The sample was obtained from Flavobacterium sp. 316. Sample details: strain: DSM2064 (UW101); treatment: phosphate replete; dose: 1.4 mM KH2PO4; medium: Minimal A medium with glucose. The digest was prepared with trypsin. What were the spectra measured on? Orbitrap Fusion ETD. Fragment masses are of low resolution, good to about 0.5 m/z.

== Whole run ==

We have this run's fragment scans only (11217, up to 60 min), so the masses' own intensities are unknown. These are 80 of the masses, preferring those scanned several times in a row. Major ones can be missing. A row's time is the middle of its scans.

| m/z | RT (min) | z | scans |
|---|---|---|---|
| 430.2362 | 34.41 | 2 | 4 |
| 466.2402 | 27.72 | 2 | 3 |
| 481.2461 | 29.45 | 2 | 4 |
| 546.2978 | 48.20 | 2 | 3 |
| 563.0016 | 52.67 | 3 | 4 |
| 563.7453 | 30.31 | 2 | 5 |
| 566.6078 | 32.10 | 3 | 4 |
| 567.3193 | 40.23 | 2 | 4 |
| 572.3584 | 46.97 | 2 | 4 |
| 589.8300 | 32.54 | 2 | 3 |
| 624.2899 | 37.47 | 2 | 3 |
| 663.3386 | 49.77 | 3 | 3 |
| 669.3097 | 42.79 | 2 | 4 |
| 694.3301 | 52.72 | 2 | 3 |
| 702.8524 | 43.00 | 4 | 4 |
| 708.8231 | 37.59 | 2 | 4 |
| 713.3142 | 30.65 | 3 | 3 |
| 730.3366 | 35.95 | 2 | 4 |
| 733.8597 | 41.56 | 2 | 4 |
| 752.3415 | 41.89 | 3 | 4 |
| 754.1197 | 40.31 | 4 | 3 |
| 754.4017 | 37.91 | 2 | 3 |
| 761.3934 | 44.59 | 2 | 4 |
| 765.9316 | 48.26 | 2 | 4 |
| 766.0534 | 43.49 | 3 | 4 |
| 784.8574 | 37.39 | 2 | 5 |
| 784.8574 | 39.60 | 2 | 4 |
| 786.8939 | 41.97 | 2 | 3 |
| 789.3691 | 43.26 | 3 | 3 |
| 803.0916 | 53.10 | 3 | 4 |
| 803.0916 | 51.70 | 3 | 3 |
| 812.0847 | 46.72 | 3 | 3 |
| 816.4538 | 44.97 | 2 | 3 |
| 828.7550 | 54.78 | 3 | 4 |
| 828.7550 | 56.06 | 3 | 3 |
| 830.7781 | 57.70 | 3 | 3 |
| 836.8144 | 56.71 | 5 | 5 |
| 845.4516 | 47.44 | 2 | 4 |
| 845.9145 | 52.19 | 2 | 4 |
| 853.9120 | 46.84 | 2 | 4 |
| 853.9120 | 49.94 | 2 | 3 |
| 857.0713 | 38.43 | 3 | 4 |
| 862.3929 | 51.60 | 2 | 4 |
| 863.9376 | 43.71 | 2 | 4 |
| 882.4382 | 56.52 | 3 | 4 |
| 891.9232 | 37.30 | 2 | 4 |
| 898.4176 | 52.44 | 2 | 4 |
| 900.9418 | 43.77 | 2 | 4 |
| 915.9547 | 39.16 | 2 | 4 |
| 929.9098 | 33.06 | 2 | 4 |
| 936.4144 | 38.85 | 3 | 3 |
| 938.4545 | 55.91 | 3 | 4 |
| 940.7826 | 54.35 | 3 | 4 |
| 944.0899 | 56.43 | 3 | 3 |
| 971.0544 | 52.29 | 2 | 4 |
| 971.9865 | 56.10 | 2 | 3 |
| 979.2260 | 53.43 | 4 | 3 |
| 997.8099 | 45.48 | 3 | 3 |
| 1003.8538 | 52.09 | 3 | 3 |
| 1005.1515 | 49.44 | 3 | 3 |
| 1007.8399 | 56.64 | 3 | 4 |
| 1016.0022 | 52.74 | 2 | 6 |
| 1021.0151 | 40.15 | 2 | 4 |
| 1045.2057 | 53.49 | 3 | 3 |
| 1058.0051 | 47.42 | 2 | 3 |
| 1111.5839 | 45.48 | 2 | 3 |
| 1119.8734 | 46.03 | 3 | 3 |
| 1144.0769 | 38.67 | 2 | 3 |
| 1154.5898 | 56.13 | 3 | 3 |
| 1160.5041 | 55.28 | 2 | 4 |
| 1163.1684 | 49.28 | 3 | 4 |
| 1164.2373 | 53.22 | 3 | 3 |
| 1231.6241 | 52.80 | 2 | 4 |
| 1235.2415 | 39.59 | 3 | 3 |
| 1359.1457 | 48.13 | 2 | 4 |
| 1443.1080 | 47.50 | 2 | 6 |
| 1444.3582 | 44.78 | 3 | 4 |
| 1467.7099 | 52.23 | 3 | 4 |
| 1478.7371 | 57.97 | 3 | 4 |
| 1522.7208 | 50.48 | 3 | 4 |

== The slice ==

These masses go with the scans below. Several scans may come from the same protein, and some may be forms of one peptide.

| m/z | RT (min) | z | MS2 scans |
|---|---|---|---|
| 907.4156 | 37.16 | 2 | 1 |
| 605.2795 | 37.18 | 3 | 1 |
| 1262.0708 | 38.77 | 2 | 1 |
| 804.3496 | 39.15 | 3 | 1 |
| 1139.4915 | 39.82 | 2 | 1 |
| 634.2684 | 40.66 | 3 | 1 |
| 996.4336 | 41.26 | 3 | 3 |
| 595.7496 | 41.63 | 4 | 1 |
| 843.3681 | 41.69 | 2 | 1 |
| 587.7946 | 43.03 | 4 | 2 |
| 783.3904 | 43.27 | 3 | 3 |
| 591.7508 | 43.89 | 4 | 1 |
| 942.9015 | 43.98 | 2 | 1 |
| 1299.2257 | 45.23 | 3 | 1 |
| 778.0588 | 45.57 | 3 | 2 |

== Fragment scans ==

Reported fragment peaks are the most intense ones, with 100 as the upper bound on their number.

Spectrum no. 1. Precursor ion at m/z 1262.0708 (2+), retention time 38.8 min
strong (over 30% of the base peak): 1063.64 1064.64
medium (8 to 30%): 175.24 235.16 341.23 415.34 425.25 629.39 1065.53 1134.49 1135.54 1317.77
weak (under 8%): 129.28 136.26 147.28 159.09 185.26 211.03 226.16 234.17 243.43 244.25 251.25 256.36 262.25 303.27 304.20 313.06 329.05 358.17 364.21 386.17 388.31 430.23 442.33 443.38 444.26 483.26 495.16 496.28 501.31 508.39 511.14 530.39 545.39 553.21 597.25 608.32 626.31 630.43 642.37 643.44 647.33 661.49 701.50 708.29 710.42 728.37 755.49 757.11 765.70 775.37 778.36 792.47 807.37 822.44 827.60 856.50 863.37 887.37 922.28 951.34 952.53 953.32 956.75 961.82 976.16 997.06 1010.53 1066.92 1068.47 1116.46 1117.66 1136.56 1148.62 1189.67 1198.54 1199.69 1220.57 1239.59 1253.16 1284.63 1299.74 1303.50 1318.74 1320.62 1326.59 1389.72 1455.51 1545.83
Best hit: KGGSIADYAFNDSDPEKMTAYDK
Assignment confidence: 99%
Peak assignments:
147.28 → y1
262.25 → y2
597.25 → y5
728.37 → y6
856.50 → y7
1284.63 → y11
443.38 → b5
629.39 → b7
792.47 → b8
863.37 → b9
1010.53 → b10
1239.59 → b12
1326.59 → b13
710.42 → y6-H2O
226.16 → b3-NH3
775.37 → b8-NH3
415.34 → a5
425.25 → y3 or b5-H2O
136.26 → imm(Y)
630.43 → b7 isotope

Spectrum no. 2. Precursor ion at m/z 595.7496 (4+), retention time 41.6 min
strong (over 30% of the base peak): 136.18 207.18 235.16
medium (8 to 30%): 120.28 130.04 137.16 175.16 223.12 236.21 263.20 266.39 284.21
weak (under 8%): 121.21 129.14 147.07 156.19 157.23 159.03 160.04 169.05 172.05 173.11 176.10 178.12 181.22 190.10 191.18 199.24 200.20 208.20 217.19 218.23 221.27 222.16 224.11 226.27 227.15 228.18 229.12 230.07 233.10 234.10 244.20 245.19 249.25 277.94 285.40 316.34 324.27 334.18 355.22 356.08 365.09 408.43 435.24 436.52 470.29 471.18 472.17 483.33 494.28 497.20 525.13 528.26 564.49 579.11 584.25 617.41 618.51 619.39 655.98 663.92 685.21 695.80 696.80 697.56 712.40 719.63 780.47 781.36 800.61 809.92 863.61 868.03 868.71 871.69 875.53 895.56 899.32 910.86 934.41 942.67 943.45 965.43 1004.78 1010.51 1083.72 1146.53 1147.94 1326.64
Best hit: DFAYSYNEPM(ox)HNDYFWHK
Assignment confidence: 99%
Peak assignments:
147.07 → y1
284.21 → y2
470.29 → y3
617.41 → y4
780.47 → y5
895.56 → y6
1146.53 → y8
263.20 → b2
334.18 → b3
497.20 → b4
584.25 → b5
130.04 → y1-NH3
266.39 → y2-H2O
235.16 → a2
120.28 → imm(F)
136.18 → imm(Y)
781.36 → y5 isotope

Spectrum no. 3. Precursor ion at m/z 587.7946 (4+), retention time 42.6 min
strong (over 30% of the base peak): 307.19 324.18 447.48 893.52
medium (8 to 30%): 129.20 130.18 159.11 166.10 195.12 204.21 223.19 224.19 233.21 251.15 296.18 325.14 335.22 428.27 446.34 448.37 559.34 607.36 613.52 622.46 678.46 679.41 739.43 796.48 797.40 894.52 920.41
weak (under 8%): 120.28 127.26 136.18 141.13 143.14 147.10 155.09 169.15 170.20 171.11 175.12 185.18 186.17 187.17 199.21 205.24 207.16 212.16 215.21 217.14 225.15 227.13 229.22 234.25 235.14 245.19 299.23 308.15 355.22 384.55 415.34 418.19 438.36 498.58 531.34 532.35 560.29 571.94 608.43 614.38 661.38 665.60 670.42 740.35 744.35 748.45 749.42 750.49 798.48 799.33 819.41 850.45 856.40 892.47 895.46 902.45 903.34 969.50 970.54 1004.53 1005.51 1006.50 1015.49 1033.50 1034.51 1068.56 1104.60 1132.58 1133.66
Best hit: WHPEKPYGM(ox)TLVPGGSFIMGK
Assignment confidence: 99%
Peak assignments:
147.10 → y1
204.21 → y2
335.22 → y3
448.37 → y4
739.43 → y7
796.48 → y8
893.52 → y9
447.48 → y9++
324.18 → b2
678.46 → b5
622.46 → b10++
129.20 → y1-H2O
186.17 → y2-H2O
187.17 → y2-NH3
307.19 → b2-NH3
661.38 → b5-NH3
920.41 → b7-H2O
613.52 → b10-H2O++
296.18 → a2
136.18 → imm(Y)
159.11 → imm(W)
740.35 → y7 isotope
797.40 → y8 isotope
894.52 → y9 isotope

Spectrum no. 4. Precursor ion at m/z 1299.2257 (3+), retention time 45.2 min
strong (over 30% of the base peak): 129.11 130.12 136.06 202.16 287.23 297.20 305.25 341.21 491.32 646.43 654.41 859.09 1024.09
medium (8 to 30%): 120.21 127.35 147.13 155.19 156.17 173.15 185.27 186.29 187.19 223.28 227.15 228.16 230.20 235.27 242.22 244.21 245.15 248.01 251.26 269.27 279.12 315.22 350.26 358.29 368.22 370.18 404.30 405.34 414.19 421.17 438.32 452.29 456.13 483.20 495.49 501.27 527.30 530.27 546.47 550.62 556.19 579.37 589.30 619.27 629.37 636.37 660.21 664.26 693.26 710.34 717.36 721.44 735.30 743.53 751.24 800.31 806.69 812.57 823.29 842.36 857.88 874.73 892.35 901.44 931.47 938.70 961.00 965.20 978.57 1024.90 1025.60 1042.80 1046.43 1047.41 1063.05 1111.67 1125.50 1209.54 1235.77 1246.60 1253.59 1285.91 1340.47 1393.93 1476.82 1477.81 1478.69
Best hit: GGSIADYAFNDSDPEKM(ox)TAYDKYMYDNYYSVGTK
Assignment confidence: 75%
Could also be: GGSIADYAFNDSDPEKMTAYDKYM(ox)YDNYYSVGTK (prob. 15%)
Same sequence; the site is what is uncertain.
Peak assignments for the first candidate:
147.13 → y1
305.25 → y3
404.30 → y4
491.32 → y5
654.41 → y6
931.47 → y8
1046.43 → y9
1209.54 → y10
202.16 → b3
315.22 → b4
501.27 → b6
664.26 → b7
735.30 → b8
1111.67 → b11
129.11 → y1-H2O
230.20 → y2-H2O
297.20 → b4-H2O
646.43 → b7-H2O
717.36 → b8-H2O
358.29 → a5
287.23 → y3-H2O or a4
368.22 → b5-H2O or b8++
636.37 → y6-H2O or a7
120.21 → imm(F)
136.06 → imm(Y)
1047.41 → y9 isotope

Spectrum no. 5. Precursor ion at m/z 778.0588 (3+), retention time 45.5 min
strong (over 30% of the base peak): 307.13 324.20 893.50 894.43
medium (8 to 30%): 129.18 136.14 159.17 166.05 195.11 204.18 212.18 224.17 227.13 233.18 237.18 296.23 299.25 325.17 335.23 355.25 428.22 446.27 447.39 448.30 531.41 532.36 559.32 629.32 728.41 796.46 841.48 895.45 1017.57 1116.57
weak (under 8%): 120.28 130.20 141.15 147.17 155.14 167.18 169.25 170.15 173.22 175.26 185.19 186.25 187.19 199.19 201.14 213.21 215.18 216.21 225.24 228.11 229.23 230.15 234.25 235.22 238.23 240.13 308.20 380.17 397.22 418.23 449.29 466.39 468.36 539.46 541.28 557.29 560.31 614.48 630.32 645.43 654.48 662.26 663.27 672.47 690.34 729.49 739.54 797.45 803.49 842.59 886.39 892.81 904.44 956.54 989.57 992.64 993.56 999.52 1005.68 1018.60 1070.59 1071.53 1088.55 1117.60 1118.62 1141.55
Against scan 3, the neutral mass is about 15.99 Da lighter. Recurring here: that scan's y1, y2, y3, y4, y7, y8, y9 and y9++.
Best hit: WHPEKPYGMTLVPGGSFIMGK
Assignment confidence: 99%
Peak assignments:
147.17 → y1
204.18 → y2
335.23 → y3
448.30 → y4
739.54 → y7
796.46 → y8
893.50 → y9
447.39 → y9++
992.64 → y10
956.54 → y18++
324.20 → b2
629.32 → b17+++
999.52 → b18++
129.18 → y1-H2O
187.19 → y2-NH3
307.13 → b2-NH3
296.23 → a2
136.14 → imm(Y)
159.17 → imm(W)
993.56 → y10 isotope

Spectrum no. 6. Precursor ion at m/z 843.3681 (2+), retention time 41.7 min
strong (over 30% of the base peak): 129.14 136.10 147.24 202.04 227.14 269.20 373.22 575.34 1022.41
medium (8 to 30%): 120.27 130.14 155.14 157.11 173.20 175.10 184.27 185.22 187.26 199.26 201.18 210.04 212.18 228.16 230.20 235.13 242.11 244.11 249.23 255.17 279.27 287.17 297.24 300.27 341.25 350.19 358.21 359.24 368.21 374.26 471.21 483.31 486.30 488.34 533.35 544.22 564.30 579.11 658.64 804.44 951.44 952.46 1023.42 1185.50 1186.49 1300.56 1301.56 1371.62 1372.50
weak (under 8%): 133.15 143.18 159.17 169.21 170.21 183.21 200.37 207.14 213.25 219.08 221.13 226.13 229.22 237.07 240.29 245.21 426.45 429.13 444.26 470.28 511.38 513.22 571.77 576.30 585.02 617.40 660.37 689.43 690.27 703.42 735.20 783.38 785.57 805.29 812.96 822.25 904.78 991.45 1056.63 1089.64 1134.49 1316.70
Best hit: GGSIADYAFNDSDPEK
Assignment confidence: 99%
Peak assignments:
147.24 → y1
373.22 → y3
488.34 → y4
575.34 → y5
690.27 → y6
804.44 → y7
951.44 → y8
1022.41 → y9
1185.50 → y10
1300.56 → y11
1371.62 → y12
202.04 → b3
735.20 → b8
129.14 → y1-H2O
470.28 → y4-H2O
471.21 → y4-NH3
184.27 → b3-H2O
297.24 → b4-H2O
368.21 → b5-H2O
483.31 → b6-H2O
287.17 → a4
358.21 → a5
120.27 → imm(F)
136.10 → imm(Y)
374.26 → y3 isotope
576.30 → y5 isotope
805.29 → y7 isotope
952.46 → y8 isotope
1023.42 → y9 isotope
1301.56 → y11 isotope
1372.50 → y12 isotope

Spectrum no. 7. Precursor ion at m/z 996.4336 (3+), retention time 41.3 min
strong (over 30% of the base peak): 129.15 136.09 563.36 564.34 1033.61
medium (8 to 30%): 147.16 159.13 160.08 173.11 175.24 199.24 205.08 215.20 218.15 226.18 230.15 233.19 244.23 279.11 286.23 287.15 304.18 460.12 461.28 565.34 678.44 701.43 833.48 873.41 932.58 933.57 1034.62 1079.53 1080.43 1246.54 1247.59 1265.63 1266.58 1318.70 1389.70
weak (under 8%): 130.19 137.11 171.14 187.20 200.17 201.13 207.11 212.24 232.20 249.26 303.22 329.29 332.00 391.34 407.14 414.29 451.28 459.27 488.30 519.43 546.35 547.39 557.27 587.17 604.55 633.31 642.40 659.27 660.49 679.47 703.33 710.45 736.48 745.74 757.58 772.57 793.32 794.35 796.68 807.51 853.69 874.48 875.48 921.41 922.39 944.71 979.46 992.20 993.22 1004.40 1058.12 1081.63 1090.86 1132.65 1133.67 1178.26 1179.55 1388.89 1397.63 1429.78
Best hit: MTAYDKYMYDNYYSVGTKDDPYAGR
Assignment confidence: 99%
Peak assignments:
175.24 → y1
232.20 → y2
303.22 → y3
563.36 → y5
678.44 → y6
793.32 → y7
921.41 → y8
461.28 → y8++
1079.53 → y10
1265.63 → y12
796.68 → y14++
1058.12 → y18++
233.19 → b2
304.18 → b3
710.45 → b6
873.41 → b7
1033.61 → b17++
546.35 → y5-NH3
205.08 → a2
215.20 → y2-NH3 or b2-H2O
286.23 → b3-H2O or y3-NH3
136.09 → imm(Y)
564.34 → y5 isotope
874.48 → b7 isotope

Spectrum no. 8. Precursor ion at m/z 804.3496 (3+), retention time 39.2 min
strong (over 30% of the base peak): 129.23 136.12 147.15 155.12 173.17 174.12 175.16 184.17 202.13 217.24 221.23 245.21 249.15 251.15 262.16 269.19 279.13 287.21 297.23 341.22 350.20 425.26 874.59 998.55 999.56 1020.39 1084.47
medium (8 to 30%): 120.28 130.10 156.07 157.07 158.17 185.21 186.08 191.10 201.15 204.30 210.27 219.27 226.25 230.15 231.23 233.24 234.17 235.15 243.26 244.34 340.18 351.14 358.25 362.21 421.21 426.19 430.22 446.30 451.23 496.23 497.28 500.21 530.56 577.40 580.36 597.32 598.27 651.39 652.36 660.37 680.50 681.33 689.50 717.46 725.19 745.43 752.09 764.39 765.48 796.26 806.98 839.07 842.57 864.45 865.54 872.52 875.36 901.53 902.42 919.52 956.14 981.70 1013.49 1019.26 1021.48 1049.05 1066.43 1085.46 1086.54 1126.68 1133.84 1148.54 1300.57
Relative to scan 1, the neutral mass is about 112.10 Da lighter. Shared peaks include scan 1's y1, y2 and y5.
Best hit: GGSIADYAFNDSDPEKM(ox)TAYDK
Assignment confidence: 99%
Peak assignments:
147.15 → y1
262.16 → y2
425.26 → y3
496.23 → y4
597.32 → y5
872.52 → y7
1300.57 → y11
765.48 → y13++
839.07 → y14++
874.59 → y15++
956.14 → y16++
1013.49 → y17++
1049.05 → y18++
202.13 → b3
129.23 → y1-H2O
184.17 → b3-H2O
297.23 → b4-H2O
864.45 → b9-H2O
120.28 → imm(F)
136.12 → imm(Y)
426.19 → y3 isotope

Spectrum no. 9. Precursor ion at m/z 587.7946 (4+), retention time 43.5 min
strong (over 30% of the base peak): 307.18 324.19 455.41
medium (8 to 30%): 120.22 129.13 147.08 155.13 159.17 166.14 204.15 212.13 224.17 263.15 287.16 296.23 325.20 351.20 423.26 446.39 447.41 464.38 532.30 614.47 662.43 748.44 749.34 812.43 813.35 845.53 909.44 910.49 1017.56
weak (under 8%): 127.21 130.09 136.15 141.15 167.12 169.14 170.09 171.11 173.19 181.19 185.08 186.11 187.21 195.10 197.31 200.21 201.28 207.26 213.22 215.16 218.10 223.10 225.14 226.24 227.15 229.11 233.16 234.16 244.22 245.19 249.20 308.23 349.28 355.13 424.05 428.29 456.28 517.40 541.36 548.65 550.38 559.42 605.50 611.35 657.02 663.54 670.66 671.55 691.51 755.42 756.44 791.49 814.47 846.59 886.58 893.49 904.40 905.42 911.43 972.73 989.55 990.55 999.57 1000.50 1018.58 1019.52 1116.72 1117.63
Same precursor as scan 3. A modification may sit on another residue here, which would move the fragments between the two sites. The peaks in common include scan 3's b2, y1 and y2.
Best hit: WHPEKPYGMTLVPGGSFIM(ox)GK
Assignment confidence: 99%
Peak assignments:
147.08 → y1
204.15 → y2
351.20 → y3
464.38 → y4
611.35 → y5
755.42 → y7
812.43 → y8
909.44 → y9
455.41 → y9++
324.19 → b2
550.38 → b4
614.47 → b10++
999.57 → b18++
129.13 → y1-H2O
307.18 → b2-NH3
296.23 → a2
532.30 → b4-H2O or b14+++
120.22 → imm(F)
136.15 → imm(Y)
159.17 → imm(W)
756.44 → y7 isotope
813.35 → y8 isotope

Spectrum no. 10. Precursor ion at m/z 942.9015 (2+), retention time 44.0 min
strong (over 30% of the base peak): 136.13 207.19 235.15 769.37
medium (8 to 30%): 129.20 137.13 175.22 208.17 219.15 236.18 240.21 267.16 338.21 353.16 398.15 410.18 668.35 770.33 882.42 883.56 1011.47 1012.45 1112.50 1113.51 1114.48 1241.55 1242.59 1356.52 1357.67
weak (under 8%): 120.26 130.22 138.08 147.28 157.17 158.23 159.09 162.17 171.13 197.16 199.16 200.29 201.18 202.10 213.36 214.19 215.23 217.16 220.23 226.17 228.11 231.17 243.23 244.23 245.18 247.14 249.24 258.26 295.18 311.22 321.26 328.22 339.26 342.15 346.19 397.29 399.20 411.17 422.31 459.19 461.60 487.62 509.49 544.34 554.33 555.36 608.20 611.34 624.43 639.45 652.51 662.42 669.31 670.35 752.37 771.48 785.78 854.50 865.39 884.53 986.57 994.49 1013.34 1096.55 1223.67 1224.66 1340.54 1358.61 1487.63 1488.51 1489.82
Best hit: SFYMDETEITNSEYR
Assignment confidence: 99%
Peak assignments:
175.22 → y1
338.21 → y2
554.33 → y4
668.35 → y5
769.37 → y6
882.42 → y7
1011.47 → y8
1112.50 → y9
1241.55 → y10
1356.52 → y11
1487.63 → y12
235.15 → b2
398.15 → b3
157.17 → y1-H2O
752.37 → y6-NH3
865.39 → y7-NH3
994.49 → y8-NH3
217.16 → b2-H2O
207.19 → a2
136.13 → imm(Y)
399.20 → b3 isotope
555.36 → y4 isotope
669.31 → y5 isotope
770.33 → y6 isotope
1113.51 → y9 isotope
1488.51 → y12 isotope

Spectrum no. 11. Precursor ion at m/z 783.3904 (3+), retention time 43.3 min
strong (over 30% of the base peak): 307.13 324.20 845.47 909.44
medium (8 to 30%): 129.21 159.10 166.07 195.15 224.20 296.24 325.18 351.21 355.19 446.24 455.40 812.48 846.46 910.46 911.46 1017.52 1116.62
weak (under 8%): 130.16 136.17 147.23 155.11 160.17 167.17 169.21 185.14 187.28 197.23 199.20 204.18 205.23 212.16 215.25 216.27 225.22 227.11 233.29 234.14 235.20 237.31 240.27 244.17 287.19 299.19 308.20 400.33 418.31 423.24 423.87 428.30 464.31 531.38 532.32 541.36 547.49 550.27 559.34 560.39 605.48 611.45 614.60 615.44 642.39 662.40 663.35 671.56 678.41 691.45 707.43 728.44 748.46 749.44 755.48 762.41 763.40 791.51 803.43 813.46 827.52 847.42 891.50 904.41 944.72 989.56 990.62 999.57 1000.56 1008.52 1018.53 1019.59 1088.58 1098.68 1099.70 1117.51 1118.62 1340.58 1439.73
Same neutral mass as scan 3, in a different charge state. A modification may sit on another residue here, which would move the fragments between the two sites. Shared peaks include that scan's b2, b5, y1 and y2.
Best hit: WHPEKPYGMTLVPGGSFIM(ox)GK
Assignment confidence: 99%
Peak assignments:
147.23 → y1
204.18 → y2
351.21 → y3
464.31 → y4
611.45 → y5
755.48 → y7
812.48 → y8
909.44 → y9
455.40 → y9++
1008.52 → y10
324.20 → b2
550.27 → b4
678.41 → b5
1439.73 → b12
999.57 → b18++
129.21 → y1-H2O
446.24 → y4-H2O
296.24 → a2
136.17 → imm(Y)
159.10 → imm(W)
813.46 → y8 isotope
910.46 → y9 isotope

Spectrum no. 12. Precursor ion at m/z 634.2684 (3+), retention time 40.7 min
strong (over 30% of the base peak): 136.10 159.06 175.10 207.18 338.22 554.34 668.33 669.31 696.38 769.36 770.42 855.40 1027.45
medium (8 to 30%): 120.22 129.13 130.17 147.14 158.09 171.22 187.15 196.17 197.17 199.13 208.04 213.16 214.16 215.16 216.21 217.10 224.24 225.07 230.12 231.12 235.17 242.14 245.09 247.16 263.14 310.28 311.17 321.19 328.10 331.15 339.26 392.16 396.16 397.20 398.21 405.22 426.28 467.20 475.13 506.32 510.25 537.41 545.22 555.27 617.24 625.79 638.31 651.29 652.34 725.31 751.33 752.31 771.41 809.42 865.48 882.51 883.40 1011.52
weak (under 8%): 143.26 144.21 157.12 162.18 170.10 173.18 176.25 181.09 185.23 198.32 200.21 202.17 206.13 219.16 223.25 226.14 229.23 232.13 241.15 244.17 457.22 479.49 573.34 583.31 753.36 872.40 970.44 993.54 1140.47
Against scan 10, the neutral mass is about 15.99 Da heavier. Recurring here: that scan's b2, y1, y2, y4, y5, y6, y7 and y8.
Best hit: SFYM(ox)DETEITNSEYR
Assignment confidence: 99%
Peak assignments:
175.10 → y1
338.22 → y2
467.20 → y3
554.34 → y4
668.33 → y5
769.36 → y6
882.51 → y7
1011.52 → y8
506.32 → y8++
235.17 → b2
545.22 → b4
510.25 → b8++
617.24 → b10++
157.12 → y1-H2O
158.09 → y1-NH3
321.19 → y2-NH3
651.29 → y5-NH3
751.33 → y6-H2O
865.48 → y7-NH3
993.54 → y8-H2O
217.10 → b2-H2O
872.40 → b7-H2O
207.18 → a2
752.31 → y12++ or y6-NH3
120.22 → imm(F)
136.10 → imm(Y)
652.34 → y5-NH3 isotope
770.42 → y6 isotope
883.40 → y7 isotope

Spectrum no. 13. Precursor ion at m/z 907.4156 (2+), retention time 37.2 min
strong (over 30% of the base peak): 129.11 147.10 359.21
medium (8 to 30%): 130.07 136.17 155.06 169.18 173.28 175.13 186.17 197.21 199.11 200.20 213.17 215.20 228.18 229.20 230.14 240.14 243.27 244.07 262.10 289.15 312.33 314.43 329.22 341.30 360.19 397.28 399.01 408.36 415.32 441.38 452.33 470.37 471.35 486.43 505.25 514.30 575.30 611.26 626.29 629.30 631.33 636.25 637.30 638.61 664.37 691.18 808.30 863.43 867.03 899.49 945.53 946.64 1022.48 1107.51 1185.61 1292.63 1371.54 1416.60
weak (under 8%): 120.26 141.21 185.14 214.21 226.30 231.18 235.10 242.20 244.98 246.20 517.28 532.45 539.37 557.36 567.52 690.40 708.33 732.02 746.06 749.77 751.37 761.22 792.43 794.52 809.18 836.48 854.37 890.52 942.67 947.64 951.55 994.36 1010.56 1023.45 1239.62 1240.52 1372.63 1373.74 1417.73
Relative to scan 6, the neutral mass is about 128.10 Da heavier. The peaks in common include scan 6's y1, y5, y6, y8, y9, y10 and y12. Shifted by that mass: scan 6's b8 to 863.43 (b9 here).
Best hit: KGGSIADYAFNDSDPEK
Assignment confidence: 98%
Peak assignments:
147.10 → y1
575.30 → y5
690.40 → y6
951.55 → y8
1022.48 → y9
1185.61 → y10
1371.54 → y12
186.17 → b2
243.27 → b3
514.30 → b6
629.30 → b7
792.43 → b8
863.43 → b9
1010.56 → b10
1239.62 → b12
129.11 → y1-H2O
557.36 → y5-H2O
169.18 → b2-NH3
226.30 → b3-NH3
611.26 → b7-H2O
1107.51 → b11-NH3
215.20 → a3
415.32 → a5
486.43 → a6
120.26 → imm(F)
136.17 → imm(Y)
1023.45 → y9 isotope
1240.52 → b12 isotope
1372.63 → y12 isotope

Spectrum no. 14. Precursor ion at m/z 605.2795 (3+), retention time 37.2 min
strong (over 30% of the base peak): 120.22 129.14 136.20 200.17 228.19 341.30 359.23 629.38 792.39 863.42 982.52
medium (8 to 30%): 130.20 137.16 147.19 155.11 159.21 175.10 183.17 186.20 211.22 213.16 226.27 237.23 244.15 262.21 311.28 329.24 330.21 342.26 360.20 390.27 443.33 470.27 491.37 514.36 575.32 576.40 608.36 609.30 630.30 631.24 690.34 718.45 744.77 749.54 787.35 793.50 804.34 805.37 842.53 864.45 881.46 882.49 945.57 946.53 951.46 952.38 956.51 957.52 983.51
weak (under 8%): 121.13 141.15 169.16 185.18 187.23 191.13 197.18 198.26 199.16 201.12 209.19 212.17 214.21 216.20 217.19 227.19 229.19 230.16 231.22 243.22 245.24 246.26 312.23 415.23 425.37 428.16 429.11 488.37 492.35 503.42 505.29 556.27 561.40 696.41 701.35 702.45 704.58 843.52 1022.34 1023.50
The same neutral mass as scan 13, at another charge and at about the same time. Recurring here: scan 13's b6, b7, b8, b9, y1, y5, y6 and y8.
Best hit: KGGSIADYAFNDSDPEK
Assignment confidence: 98%
Peak assignments:
147.19 → y1
488.37 → y4
575.32 → y5
690.34 → y6
804.34 → y7
951.46 → y8
186.20 → b2
243.22 → b3
443.33 → b5
514.36 → b6
629.38 → b7
792.39 → b8
863.42 → b9
129.14 → y1-H2O
470.27 → y4-H2O
787.35 → y7-NH3
169.16 → b2-NH3
425.37 → b5-H2O
120.22 → imm(F)
136.20 → imm(Y)
576.40 → y5 isotope
630.30 → b7 isotope
793.50 → b8 isotope
805.37 → y7 isotope
864.45 → b9 isotope
952.38 → y8 isotope

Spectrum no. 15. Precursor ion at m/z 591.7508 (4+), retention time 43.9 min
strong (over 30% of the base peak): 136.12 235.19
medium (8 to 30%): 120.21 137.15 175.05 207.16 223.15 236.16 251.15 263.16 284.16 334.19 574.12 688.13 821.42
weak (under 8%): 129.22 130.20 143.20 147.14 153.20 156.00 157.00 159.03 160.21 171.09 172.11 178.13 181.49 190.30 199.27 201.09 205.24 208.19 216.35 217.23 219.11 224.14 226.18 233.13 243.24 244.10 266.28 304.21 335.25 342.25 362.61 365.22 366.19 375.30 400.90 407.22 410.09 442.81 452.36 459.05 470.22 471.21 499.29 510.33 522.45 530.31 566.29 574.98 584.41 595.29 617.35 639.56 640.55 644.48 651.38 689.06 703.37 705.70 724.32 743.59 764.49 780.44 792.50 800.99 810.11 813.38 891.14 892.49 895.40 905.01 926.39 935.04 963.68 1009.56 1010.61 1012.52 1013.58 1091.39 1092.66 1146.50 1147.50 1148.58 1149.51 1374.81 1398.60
Relative to scan 2, this peptide measures about 16.00 Da lighter. Shared peaks include that scan's b5, y1, y2, y3, y4, y5, y6 and y8.
Best hit: DFAYSYNEPMHNDYFWHK
Assignment confidence: 99%
Peak assignments:
147.14 → y1
284.16 → y2
470.22 → y3
617.35 → y4
780.44 → y5
895.40 → y6
1009.56 → y7
1146.50 → y8
574.12 → y8++
688.13 → y10++
263.16 → b2
334.19 → b3
584.41 → b5
566.29 → b5-H2O
235.19 → a2
120.21 → imm(F)
136.12 → imm(Y)
1010.61 → y7 isotope
1147.50 → y8 isotope

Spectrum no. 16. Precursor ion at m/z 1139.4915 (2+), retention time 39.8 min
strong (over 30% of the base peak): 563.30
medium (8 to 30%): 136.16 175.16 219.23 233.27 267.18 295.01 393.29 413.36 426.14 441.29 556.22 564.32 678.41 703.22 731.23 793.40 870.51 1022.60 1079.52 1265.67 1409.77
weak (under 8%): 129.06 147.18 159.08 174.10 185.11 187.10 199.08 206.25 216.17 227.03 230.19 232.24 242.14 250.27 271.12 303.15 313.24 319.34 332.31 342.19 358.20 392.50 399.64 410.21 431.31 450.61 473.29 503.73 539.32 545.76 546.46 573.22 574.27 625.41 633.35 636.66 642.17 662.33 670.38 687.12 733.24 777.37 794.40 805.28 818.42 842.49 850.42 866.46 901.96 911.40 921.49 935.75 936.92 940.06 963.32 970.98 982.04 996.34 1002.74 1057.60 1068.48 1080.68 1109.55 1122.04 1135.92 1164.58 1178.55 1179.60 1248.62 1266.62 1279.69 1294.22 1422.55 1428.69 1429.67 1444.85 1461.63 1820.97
Compared with scan 7, this peptide measures about 709.31 Da lighter. Recurring here: that scan's y2, y3, y5, y6, y7, y8, y10 and y12.
Best hit: YMYDNYYSVGTKDDPYAGR
Assignment confidence: 99%
Peak assignments:
175.16 → y1
232.24 → y2
303.15 → y3
563.30 → y5
678.41 → y6
793.40 → y7
921.49 → y8
1022.60 → y9
1079.52 → y10
1178.55 → y11
1265.67 → y12
633.35 → y12++
1428.69 → y13
1820.97 → y16
295.01 → b2
573.22 → b4
850.42 → b6
1248.62 → y12-NH3
556.22 → b4-NH3
670.38 → b5-NH3
996.34 → b7-NH3
267.18 → a2
564.32 → y5 isotope
794.40 → y7 isotope
1080.68 → y10 isotope
1179.60 → y11 isotope
1266.62 → y12 isotope
1429.67 → y13 isotope

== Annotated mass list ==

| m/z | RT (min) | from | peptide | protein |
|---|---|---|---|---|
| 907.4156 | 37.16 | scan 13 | KGGSIADYAFNDSDPEK | GldK (A0A1G5KD68) |
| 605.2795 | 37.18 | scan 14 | KGGSIADYAFNDSDPEK | GldK (A0A1G5KD68) |
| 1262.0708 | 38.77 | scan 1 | KGGSIADYAFNDSDPEKMTAYDK | GldK (A0A1G5KD68) |
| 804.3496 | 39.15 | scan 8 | GGSIADYAFNDSDPEKM(ox)TAYDK | GldK (A0A1G5KD68) |
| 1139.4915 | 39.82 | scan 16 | YMYDNYYSVGTKDDPYAGR | GldK (A0A1G5KD68) |
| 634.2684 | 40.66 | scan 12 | SFYM(ox)DETEITNSEYR | GldK (A0A1G5KD68) |
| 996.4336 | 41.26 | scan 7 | MTAYDKYMYDNYYSVGTKDDPYAGR | GldK (A0A1G5KD68) |
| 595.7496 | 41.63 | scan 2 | DFAYSYNEPM(ox)HNDYFWHK | GldK (A0A1G5KD68) |
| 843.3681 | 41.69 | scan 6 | GGSIADYAFNDSDPEK | GldK (A0A1G5KD68) |
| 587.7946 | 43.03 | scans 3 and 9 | WHPEKPYGMTLVPGGSFIM(ox)GK | GldK (A0A1G5KD68) |
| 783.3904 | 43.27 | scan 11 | WHPEKPYGMTLVPGGSFIM(ox)GK | GldK (A0A1G5KD68) |
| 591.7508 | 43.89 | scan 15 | DFAYSYNEPMHNDYFWHK | GldK (A0A1G5KD68) |
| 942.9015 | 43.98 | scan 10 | SFYMDETEITNSEYR | GldK (A0A1G5KD68) |
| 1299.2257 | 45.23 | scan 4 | GGSIADYAFNDSDPEKM(ox)TAYDKYMYDNYYSVGTK (site uncertain) | GldK (A0A1G5KD68) |
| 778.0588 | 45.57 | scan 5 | WHPEKPYGMTLVPGGSFIMGK | GldK (A0A1G5KD68) |

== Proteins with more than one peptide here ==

- Scans 1, 2, 3, 4, 5, 6, 7, 8, 9, 10, 11, 12, 13, 14, 15 and 16: 10 peptides of GldK (pkn1_2, A0A1G5KD68, Flavobacterium anhuiense). These scans cover residues 34-54, 74-88, 121-162 and 249-266 of its 464 residues.